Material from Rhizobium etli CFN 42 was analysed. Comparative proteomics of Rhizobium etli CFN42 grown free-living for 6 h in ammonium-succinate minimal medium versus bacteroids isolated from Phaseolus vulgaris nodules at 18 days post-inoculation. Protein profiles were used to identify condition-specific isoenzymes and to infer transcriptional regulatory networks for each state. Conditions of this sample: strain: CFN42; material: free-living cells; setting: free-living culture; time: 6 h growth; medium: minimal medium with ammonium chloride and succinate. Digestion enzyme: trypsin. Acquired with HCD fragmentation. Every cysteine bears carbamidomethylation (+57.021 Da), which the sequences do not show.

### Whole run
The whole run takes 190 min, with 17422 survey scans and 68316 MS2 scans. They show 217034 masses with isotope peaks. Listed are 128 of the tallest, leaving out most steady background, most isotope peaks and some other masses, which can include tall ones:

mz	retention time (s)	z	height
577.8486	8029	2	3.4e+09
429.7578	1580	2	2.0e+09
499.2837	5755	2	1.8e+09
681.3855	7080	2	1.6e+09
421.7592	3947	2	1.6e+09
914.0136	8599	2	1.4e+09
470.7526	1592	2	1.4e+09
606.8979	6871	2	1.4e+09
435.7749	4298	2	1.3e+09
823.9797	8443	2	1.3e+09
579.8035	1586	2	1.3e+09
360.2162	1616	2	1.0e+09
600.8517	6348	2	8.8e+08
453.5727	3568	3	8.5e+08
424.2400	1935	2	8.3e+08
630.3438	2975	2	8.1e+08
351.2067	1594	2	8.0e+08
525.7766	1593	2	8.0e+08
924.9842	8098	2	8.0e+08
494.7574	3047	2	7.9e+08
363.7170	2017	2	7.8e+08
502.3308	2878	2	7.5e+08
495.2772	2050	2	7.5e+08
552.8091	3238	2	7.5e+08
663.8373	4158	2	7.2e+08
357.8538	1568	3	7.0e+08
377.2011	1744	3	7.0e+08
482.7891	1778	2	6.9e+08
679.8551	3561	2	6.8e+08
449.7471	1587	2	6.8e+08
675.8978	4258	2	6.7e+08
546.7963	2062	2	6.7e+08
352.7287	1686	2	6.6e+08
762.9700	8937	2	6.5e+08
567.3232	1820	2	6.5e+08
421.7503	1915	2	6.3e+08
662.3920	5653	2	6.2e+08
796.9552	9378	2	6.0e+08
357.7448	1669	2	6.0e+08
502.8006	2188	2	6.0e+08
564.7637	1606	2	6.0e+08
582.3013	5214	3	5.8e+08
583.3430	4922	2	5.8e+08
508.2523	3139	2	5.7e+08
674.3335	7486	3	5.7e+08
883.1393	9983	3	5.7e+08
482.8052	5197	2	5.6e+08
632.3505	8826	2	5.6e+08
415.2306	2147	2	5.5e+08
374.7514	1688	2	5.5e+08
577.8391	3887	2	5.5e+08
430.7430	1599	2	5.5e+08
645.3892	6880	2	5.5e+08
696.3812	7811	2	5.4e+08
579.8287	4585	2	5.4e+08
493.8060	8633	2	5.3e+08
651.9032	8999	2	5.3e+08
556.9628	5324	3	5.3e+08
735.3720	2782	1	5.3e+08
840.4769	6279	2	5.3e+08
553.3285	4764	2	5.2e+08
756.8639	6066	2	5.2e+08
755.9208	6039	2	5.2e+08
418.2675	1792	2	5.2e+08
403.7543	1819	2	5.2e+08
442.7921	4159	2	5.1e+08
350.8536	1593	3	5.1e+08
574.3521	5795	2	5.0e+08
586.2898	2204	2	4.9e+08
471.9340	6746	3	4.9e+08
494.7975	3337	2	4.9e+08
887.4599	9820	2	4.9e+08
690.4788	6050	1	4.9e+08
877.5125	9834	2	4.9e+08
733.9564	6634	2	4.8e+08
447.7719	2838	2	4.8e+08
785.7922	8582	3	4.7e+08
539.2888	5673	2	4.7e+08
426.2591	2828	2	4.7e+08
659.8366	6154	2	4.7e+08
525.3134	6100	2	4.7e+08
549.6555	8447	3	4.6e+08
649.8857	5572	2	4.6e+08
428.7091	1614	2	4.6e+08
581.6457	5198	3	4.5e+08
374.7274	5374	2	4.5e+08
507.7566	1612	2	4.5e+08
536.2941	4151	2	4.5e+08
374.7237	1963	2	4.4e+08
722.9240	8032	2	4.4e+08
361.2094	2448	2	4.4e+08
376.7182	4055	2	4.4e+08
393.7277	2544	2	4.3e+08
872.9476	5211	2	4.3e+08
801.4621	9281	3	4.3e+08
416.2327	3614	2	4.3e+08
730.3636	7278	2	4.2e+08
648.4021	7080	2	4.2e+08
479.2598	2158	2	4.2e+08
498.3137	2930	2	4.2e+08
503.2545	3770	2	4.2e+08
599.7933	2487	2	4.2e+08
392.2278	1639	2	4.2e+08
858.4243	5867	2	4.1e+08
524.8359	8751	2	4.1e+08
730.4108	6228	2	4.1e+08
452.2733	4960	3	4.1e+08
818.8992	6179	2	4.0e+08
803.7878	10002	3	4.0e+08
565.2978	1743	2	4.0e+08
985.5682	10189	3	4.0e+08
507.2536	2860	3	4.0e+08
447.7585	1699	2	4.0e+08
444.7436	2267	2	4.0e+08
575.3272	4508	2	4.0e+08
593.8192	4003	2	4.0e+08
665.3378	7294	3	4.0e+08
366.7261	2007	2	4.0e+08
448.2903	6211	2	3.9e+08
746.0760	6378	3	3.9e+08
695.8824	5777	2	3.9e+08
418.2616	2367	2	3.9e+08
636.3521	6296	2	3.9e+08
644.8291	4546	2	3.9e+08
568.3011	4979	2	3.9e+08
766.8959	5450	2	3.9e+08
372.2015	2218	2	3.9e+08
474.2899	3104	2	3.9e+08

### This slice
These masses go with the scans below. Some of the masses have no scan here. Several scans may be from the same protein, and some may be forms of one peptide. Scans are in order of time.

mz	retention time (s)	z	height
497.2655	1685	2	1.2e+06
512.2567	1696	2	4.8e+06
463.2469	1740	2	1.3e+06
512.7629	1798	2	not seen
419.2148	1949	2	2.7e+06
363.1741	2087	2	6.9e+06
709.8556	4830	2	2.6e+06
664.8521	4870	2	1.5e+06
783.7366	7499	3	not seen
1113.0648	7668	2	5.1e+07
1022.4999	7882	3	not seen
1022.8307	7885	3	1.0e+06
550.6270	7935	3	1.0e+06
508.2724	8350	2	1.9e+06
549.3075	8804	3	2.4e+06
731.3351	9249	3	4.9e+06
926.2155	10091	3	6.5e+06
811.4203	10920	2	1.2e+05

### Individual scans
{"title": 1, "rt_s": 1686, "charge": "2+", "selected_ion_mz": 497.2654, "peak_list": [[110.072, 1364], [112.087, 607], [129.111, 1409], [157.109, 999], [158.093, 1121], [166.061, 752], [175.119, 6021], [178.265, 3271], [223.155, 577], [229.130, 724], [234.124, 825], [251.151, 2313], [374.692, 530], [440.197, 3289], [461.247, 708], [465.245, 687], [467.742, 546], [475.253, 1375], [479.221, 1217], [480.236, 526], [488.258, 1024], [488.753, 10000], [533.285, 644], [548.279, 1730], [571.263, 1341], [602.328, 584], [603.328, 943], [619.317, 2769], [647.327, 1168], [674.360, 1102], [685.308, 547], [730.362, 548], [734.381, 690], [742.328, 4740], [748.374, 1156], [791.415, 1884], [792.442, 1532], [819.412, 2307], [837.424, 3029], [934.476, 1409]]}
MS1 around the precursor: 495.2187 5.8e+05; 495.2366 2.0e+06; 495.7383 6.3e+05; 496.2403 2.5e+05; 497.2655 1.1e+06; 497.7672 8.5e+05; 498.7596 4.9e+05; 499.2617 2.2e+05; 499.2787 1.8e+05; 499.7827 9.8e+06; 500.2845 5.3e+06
Candidate: RYNVNTAR
Posterior probability: 99%
Next best: nothing close
Peak labels: R-NH3 immonium = 112.087; y1-H2O = 157.109; y1-NH3 = 158.093; y1 = 175.119; y2-NH3 = 229.130; b6 2+ = 374.692; y4 = 461.247; prec-H2O 2+ = 488.258; prec-NH3 2+ = 488.753; b4 = 533.285; b5 = 647.327; y6 = 674.360; b6-H2O = 730.362; b6 = 748.374; a7 = 791.415; b7 = 819.412; y7 = 837.424

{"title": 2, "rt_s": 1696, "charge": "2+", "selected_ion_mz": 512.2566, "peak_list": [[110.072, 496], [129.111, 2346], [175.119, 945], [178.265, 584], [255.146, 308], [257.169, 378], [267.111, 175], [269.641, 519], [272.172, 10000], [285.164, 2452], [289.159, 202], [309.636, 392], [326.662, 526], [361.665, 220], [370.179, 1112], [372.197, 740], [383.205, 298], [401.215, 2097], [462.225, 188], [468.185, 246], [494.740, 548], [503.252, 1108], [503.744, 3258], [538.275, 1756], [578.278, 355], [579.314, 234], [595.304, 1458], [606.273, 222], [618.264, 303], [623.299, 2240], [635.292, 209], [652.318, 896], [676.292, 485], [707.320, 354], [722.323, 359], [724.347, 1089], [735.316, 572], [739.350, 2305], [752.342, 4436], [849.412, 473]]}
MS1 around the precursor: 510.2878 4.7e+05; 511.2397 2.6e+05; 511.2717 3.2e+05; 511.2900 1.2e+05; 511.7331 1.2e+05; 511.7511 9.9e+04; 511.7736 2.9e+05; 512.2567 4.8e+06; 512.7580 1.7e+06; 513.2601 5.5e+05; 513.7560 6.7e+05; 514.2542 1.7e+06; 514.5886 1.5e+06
Candidate: QRSNHEPR
Posterior probability: 99%
Next best: nothing close
Peak labels: H immonium = 110.072; y1 = 175.119; y2-NH3 = 255.146; a2 = 257.169; internal HE = 267.111; y4 2+ = 269.641; y2 = 272.172; b2 = 285.164; y5 2+ = 326.662; y6-NH3 2+ = 361.665; y6 2+ = 370.179; b3 = 372.197; y3-H2O = 383.205; y3 = 401.215; internal SNHE = 468.185; prec-H2O 2+ = 503.252; prec-NH3 2+ = 503.744; y4 = 538.275; a5 = 595.304; b5-NH3 = 606.273; b5 = 623.299; y5-NH3 = 635.292; y5 = 652.318; y6-NH3 = 722.323; a6 = 724.347; b6-NH3 = 735.316; y6 = 739.350; b6 = 752.342

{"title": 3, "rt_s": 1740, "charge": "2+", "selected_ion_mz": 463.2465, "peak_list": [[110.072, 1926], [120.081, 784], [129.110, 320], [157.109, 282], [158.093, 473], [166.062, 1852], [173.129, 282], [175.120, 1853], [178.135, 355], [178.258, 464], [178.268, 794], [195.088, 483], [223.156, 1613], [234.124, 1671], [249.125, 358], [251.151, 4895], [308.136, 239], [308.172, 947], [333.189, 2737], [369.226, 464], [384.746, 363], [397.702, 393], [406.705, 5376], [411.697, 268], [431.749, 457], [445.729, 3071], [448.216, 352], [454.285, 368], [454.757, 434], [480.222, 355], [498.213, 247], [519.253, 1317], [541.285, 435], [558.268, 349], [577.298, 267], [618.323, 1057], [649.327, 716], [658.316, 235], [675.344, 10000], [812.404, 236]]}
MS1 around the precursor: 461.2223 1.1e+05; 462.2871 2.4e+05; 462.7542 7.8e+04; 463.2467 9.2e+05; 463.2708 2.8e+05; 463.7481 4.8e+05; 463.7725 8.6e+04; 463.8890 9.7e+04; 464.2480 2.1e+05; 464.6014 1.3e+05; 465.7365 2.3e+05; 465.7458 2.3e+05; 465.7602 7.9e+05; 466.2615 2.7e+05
Candidate: LHGVADTGR
Posterior probability: 99%
Next best: nothing close
Peak labels: H immonium = 110.072; y1-H2O = 157.109; y1-NH3 = 158.093; y1 = 175.120; internal HG = 195.088; a2 = 223.156; b2 = 251.151; b3 = 308.172; y3 = 333.189; y8-H2O 2+ = 397.702; y8 2+ = 406.705; y4 = 448.216; y5 = 519.253; y6 = 618.323; y7-NH3 = 658.316; y7 = 675.344; y8 = 812.404

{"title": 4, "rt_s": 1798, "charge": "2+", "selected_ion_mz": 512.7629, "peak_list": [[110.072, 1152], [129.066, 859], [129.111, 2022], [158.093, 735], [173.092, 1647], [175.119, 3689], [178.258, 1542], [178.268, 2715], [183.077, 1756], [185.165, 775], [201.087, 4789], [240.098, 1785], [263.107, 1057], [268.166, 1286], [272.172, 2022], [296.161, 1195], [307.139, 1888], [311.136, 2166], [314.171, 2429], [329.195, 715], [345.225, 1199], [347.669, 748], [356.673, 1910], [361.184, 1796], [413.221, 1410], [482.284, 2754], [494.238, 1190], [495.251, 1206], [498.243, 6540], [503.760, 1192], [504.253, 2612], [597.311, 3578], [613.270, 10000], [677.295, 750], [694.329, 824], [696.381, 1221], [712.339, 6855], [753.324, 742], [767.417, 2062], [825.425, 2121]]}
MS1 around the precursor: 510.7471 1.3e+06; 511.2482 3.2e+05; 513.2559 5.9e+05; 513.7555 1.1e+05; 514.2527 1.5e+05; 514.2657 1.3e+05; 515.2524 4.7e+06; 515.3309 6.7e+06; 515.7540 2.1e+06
Candidate: EQAVDHGLR
Posterior probability: 80%
Next best: anything else (confidence 20%)
Peak labels: H immonium = 110.072; y1-NH3 = 158.093; y1 = 175.119; b2-H2O = 240.098; b3-H2O = 311.136; y3 = 345.225; y4 = 482.284; prec-H2O 2+ = 503.760; prec-NH3 2+ = 504.253; y5 = 597.311; y6 = 696.381; y7 = 767.417

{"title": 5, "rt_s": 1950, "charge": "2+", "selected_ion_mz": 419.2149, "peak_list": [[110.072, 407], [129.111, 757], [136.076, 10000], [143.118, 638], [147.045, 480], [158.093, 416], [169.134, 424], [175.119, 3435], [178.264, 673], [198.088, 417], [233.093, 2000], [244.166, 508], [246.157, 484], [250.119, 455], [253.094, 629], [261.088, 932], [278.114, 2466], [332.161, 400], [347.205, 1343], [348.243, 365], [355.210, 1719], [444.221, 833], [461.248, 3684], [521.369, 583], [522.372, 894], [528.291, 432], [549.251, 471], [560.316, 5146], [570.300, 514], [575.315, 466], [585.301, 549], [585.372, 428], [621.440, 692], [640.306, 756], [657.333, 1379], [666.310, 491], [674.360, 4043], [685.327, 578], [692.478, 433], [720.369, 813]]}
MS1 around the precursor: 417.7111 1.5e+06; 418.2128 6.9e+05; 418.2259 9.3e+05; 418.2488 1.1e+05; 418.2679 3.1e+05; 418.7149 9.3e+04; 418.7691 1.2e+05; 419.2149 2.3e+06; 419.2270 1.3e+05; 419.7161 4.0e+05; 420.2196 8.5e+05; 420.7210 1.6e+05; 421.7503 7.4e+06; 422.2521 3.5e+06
Relative to scan 1, the neutral mass is about 156.10 Da lighter. Recurring here: scan 1's y1, y4 and y6.
Candidate: YNVNTAR
Posterior probability: 99%
Next best: nothing close
Peak labels: Y immonium = 136.076; y1-NH3 = 158.093; y1 = 175.119; y2 = 246.157; a2 = 250.119; b2-NH3 = 261.088; b2 = 278.114; y3 = 347.205; y4-NH3 = 444.221; y4 = 461.248; y5 = 560.316; y6-NH3 = 657.333; y6 = 674.360

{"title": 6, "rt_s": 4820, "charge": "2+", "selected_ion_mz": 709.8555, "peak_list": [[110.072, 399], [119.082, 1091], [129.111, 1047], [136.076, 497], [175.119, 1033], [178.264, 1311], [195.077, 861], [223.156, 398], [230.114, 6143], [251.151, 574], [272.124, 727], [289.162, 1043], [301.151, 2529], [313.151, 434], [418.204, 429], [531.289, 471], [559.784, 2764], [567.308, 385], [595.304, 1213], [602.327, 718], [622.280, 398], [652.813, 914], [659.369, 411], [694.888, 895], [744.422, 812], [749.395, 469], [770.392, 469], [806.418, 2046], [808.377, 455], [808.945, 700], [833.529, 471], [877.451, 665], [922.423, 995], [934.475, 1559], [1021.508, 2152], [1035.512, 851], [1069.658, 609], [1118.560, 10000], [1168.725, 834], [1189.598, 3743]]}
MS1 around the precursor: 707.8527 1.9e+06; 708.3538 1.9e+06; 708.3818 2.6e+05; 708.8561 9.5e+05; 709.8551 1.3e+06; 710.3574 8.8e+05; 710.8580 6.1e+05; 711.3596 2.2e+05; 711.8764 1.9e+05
Candidate: TQAPSGAGFALENR
Posterior probability: 99%
Next best: nothing close
Peak labels: y1 = 175.119; b2 = 230.114; y2 = 289.162; b3 = 301.151; internal APSG = 313.151; y3 = 418.204; y4 = 531.289; y11 2+ = 559.784; y12 2+ = 595.304; y5 = 602.327; y6 = 749.395; y7 = 806.418; y8 = 877.451; y9 = 934.475; y10 = 1021.508; y11 = 1118.560; y12 = 1189.598

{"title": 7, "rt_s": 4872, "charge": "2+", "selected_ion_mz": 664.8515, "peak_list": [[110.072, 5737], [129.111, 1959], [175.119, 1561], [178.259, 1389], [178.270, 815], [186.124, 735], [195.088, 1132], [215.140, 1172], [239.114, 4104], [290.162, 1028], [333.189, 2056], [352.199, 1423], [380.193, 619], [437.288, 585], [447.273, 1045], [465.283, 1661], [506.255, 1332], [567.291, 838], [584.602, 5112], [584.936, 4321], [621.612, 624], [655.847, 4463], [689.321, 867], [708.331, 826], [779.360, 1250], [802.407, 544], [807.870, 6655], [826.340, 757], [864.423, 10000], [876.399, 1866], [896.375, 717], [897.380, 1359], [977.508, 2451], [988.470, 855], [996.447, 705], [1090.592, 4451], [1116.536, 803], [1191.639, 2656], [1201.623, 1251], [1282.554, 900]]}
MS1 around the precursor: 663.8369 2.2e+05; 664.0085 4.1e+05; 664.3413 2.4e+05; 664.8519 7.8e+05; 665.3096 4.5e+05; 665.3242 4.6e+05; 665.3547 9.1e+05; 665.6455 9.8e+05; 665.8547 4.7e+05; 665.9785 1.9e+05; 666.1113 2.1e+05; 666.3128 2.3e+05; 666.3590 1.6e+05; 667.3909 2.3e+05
Candidate: HTLLPAEGSFTR
Posterior probability: 99%
Next best: nothing close
Peak labels: H immonium = 110.072; y1 = 175.119; internal TL = 215.140; b2 = 239.114; b3 = 352.199; a4 = 437.288; b4-H2O = 447.273; b4 = 465.283; y5 = 567.291; prec-H2O 2+ = 655.847; y8 = 864.423; y9 = 977.508; y10 = 1090.592; y11 = 1191.639

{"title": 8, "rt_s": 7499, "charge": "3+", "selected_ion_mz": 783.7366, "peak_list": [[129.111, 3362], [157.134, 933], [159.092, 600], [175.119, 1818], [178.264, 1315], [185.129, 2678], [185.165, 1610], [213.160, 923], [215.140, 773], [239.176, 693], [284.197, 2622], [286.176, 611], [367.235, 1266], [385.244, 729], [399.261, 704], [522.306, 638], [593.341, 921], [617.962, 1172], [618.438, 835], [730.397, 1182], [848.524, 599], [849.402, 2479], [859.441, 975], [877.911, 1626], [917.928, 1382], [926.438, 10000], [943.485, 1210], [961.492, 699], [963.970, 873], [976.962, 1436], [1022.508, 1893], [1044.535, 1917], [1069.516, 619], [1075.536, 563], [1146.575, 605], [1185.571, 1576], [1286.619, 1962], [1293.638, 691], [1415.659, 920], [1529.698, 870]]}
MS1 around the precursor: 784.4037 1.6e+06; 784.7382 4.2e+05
Candidate: IAVLTPGPANETYYEHAYIAR
Posterior probability: 99%
Next best: nothing close
Peak labels: a2 = 157.134; y1 = 175.119; b2 = 185.129; internal VL-CO = 185.165; internal VL = 213.160; internal LT = 215.140; b3 = 284.197; internal AVLT = 385.244; y4 = 522.306; y5 = 593.341; y6 = 730.397; y14 2+ = 849.402; y7 = 859.441; y15 2+ = 877.911; y16-NH3 2+ = 917.928; y16 2+ = 926.438; y17 2+ = 976.962; y8 = 1022.508; y9 = 1185.571; y10 = 1286.619; y11 = 1415.659; y12 = 1529.698

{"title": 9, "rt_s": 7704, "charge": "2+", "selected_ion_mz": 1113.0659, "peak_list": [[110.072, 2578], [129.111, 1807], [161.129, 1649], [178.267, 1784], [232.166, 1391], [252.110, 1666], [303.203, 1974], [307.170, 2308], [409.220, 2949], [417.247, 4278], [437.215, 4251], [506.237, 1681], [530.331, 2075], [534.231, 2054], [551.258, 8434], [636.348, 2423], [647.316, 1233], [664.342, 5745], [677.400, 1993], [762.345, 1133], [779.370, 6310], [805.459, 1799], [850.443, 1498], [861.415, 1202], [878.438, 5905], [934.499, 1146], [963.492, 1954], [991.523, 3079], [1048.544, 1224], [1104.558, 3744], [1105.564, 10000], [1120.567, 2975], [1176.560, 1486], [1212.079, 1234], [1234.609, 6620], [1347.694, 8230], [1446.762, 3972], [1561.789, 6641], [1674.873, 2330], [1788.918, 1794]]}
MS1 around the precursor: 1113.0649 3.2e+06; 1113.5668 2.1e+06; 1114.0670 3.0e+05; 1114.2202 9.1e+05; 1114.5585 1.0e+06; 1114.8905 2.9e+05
Candidate: no reliable match

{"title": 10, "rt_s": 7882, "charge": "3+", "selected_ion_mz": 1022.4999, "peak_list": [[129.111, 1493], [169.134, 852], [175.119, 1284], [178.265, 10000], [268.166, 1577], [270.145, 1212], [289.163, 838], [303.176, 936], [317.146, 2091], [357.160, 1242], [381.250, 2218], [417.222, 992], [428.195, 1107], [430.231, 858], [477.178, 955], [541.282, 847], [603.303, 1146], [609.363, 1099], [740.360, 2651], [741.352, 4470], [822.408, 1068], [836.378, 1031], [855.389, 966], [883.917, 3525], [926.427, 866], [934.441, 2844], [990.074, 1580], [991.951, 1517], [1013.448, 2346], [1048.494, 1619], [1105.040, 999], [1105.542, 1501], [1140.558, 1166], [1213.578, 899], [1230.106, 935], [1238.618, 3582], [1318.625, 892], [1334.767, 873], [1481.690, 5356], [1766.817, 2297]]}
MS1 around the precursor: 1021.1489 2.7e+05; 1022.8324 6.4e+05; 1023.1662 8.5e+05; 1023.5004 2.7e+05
Candidate: ISSAACPVALIDTPSTPGNTVSADHWQGGR
Posterior probability: 99%
Next best: nothing close
Peak labels: y1 = 175.119; internal PVA = 268.166; b3-H2O = 270.145; y3 = 289.163; internal SSAA = 317.146; internal CPV = 357.160; internal PVAL = 381.250; y4 = 417.222; y7 2+ = 428.195; b5 = 430.231; y5 = 603.303; internal PVALID = 609.363; y6 = 740.360; y14 2+ = 741.352; y7 = 855.389; y17 2+ = 883.917; y8 = 926.427; y18 2+ = 934.441; y19 2+ = 991.951; y9 = 1013.448; y20 2+ = 1048.494; y21 2+ = 1105.040; y21 2+ 13C = 1105.542; y22 2+ = 1140.558; y11 = 1213.578; y24-NH3 2+ = 1230.106; y24 2+ = 1238.618; y25 2+ = 1318.625; y14 = 1481.690; y17 = 1766.817

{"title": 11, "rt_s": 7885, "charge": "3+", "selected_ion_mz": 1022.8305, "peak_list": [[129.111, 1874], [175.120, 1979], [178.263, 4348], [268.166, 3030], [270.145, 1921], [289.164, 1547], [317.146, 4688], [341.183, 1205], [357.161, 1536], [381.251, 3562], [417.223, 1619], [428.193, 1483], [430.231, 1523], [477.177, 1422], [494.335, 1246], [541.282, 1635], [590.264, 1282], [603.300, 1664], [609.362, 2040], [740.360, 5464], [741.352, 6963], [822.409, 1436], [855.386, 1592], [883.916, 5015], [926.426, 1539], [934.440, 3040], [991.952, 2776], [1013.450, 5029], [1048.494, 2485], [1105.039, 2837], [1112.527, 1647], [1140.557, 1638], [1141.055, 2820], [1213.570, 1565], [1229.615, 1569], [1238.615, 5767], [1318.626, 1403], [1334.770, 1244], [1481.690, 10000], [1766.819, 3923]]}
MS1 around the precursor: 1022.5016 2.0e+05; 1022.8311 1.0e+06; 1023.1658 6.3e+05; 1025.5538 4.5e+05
Candidate: ISSAACPVALIDTPSTPGNTVSADHWQGGR at M+1
Posterior probability: 99%
Next best: nothing close
Peak labels: y1 = 175.120; internal PVA = 268.166; b3-H2O = 270.145; y3 = 289.164; internal SSAA = 317.146; b4-H2O = 341.183; internal CPV = 357.161; internal PVAL = 381.251; y4 = 417.223; y7 2+ = 428.193; b5 = 430.231; internal PVALI = 494.335; b6 = 590.264; y5 = 603.300; internal PVALID = 609.362; y6 = 740.360; y14 2+ = 741.352; y7 = 855.386; y17 2+ = 883.916; y8 = 926.426; y18 2+ = 934.440; y19 2+ = 991.952; y9 = 1013.450; y20 2+ = 1048.494; y21 2+ = 1105.039; y10 = 1112.527; y22 2+ = 1140.557; y22 2+ 13C = 1141.055; y11 = 1213.570; y24-H2O 2+ = 1229.615; y24 2+ = 1238.615; y25 2+ = 1318.626; y14 = 1481.690; y17 = 1766.819

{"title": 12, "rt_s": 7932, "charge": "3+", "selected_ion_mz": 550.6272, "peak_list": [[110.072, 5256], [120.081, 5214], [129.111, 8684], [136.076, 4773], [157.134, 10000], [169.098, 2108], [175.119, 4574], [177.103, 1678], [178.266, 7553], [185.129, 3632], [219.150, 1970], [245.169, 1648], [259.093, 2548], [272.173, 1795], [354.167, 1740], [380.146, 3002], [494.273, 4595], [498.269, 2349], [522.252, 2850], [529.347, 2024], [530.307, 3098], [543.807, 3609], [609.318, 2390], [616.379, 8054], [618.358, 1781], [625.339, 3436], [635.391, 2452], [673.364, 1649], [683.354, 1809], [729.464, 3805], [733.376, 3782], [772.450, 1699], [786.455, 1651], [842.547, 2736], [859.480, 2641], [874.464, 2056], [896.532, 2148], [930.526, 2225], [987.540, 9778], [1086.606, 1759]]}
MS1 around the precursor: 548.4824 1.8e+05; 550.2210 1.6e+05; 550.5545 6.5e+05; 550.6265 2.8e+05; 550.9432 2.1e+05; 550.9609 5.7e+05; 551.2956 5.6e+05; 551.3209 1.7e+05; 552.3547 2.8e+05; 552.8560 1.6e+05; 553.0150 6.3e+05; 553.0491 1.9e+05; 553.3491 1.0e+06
Candidate: ALTDYVGASHYLLAR
Posterior probability: 99%
Next best: nothing close
Peak labels: H immonium = 110.072; Y immonium = 136.076; a2 = 157.134; y1 = 175.119; b2 = 185.129; internal TDY = 380.146; y9 2+ = 494.273; y10 2+ = 543.807; y5-NH3 = 618.358; y11 2+ = 625.339; y5 = 635.391; y13 2+ = 733.376; y6 = 772.450; y7 = 859.480; y8 = 930.526; y9 = 987.540; y10 = 1086.606

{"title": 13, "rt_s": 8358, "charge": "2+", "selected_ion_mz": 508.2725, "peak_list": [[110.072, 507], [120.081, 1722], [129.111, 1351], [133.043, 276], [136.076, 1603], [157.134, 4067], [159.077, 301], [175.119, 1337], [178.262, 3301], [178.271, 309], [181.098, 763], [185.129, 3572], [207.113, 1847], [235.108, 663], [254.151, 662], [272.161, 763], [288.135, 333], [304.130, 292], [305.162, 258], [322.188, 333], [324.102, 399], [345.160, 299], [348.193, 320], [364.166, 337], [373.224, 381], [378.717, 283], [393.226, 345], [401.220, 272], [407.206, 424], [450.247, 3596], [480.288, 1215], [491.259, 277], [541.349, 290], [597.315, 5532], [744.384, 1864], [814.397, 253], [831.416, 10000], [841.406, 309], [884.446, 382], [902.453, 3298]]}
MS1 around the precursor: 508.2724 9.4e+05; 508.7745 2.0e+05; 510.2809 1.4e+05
Candidate: LASFFGAFR
Posterior probability: 99%
Next best: nothing close
Peak labels: F immonium = 120.081; a2 = 157.134; internal AS = 159.077; y1 = 175.119; b2 = 185.129; internal SF-CO = 207.113; internal SF = 235.108; b3-H2O = 254.151; b3 = 272.161; y2-NH3 = 305.162; y2 = 322.188; y3 = 393.226; b4-H2O = 401.220; y7-H2O 2+ = 407.206; y4 = 450.247; y5 = 597.315; y6 = 744.384; y7-NH3 = 814.397; y7 = 831.416; y8-H2O = 884.446; y8 = 902.453

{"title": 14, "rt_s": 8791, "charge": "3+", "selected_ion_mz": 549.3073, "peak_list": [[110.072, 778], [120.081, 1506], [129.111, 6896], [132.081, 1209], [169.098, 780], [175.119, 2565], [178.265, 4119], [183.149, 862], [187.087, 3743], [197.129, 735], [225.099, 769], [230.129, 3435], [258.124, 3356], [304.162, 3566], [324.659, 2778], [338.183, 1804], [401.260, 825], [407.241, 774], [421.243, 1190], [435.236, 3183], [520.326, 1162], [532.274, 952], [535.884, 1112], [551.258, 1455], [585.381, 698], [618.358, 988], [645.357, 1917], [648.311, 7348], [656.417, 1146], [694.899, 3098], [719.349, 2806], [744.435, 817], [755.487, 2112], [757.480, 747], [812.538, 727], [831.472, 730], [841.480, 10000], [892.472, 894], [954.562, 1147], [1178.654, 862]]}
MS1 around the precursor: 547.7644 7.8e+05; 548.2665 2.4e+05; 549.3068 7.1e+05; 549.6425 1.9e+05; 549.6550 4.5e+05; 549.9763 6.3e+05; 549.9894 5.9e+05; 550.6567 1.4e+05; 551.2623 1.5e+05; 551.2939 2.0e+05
Candidate: AWPISHIPVLIDER
Posterior probability: 99%
Next best: nothing close
Peak labels: H immonium = 110.072; y1 = 175.119; a2 = 230.129; b2 = 258.124; y2 = 304.162; internal ISH = 338.183; y7 2+ = 421.243; internal PISH = 435.236; y4 = 532.274; y5 = 645.357; y12 2+ = 694.899; y7 = 841.480; y8 = 954.562; y10 = 1178.654

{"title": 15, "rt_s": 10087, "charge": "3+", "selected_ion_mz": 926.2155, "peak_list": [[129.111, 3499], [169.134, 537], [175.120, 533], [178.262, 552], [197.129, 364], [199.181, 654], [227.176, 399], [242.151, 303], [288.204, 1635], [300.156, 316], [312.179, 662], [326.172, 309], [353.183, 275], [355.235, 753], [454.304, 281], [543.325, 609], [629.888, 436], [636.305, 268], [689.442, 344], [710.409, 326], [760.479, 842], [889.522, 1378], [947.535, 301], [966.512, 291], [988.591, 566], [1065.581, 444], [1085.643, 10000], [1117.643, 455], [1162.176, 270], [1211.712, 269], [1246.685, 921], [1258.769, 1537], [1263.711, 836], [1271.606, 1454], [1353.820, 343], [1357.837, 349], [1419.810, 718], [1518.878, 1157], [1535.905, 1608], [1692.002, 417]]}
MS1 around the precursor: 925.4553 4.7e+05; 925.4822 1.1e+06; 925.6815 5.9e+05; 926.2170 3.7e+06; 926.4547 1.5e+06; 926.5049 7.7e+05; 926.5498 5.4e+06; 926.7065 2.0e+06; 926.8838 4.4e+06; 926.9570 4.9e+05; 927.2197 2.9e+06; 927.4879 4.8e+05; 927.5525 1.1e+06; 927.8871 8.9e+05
Candidate: no reliable match

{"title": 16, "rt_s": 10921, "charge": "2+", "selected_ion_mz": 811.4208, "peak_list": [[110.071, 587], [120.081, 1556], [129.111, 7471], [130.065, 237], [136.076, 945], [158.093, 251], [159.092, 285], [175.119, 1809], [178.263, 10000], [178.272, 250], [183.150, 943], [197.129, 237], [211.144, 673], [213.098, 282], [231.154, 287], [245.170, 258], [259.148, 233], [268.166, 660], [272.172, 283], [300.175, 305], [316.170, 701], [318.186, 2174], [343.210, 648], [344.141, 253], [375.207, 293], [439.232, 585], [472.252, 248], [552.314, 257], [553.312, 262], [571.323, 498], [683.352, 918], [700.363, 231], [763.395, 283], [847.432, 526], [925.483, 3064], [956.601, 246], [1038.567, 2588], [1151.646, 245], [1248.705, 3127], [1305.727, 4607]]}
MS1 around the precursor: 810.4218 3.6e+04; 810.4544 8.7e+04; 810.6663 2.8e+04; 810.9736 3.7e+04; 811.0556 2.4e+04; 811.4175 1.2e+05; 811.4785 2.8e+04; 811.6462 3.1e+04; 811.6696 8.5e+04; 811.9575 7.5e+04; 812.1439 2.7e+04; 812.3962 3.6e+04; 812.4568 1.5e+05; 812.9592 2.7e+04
Candidate: none found

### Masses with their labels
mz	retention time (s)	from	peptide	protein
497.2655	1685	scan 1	RYNVNTAR	Hypothetical conserved protein (Q2K491)
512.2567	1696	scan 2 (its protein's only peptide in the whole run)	QRSNHEPR	Putative PurR-regulated permease PerM (A0A7W7EDU1) (rests on one peptide)
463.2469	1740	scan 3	LHGVADTGR	Probable transcriptional regulator protein, LuxR family (Q2KCH3)
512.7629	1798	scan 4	EQAVDHGLR (uncertain)	-
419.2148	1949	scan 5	YNVNTAR	Hypothetical conserved protein (Q2K491)
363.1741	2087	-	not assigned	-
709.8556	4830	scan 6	TQAPSGAGFALENR	Hypothetical conserved protein (Q2K491)
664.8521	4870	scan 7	HTLLPAEGSFTR	Hypothetical conserved protein (Q2K491)
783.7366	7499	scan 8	IAVLTPGPANETYYEHAYIAR	Hypothetical conserved protein (Q2K491)
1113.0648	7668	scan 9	not assigned	-
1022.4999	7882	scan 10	ISSAACPVALIDTPSTPGNTVSADHWQGGR	Probable transcriptional regulator protein, LacI family (Q2K4R5)
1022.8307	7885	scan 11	ISSAACPVALIDTPSTPGNTVSADHWQGGR at M+1	Probable transcriptional regulator protein, LacI family (Q2K4R5)
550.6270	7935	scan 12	ALTDYVGASHYLLAR	Probable transcriptional regulator protein, LuxR family (Q2KCH3)
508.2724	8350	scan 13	LASFFGAFR	Hypothetical conserved protein (Q2K491)
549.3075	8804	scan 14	AWPISHIPVLIDER	Hypothetical conserved protein (Q2K491)
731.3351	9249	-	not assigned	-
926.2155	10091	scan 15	not assigned	-
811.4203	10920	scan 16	not assigned	-

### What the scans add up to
- Scans 1, 5, 6, 7, 8, 13 and 14: 7 peptides of Hypothetical conserved protein (RHE_CH03590, Q2K491). These scans cover residues 91-104, 187-200, 219-227, 241-261, 507-518 and 711-718 of its 805 residues.
- Scans 3 and 12: 2 peptides of Probable transcriptional regulator protein, LuxR family (RHE_CH00647, Q2KCH3). These scans cover residues 22-30 and 37-51 of its 234 residues.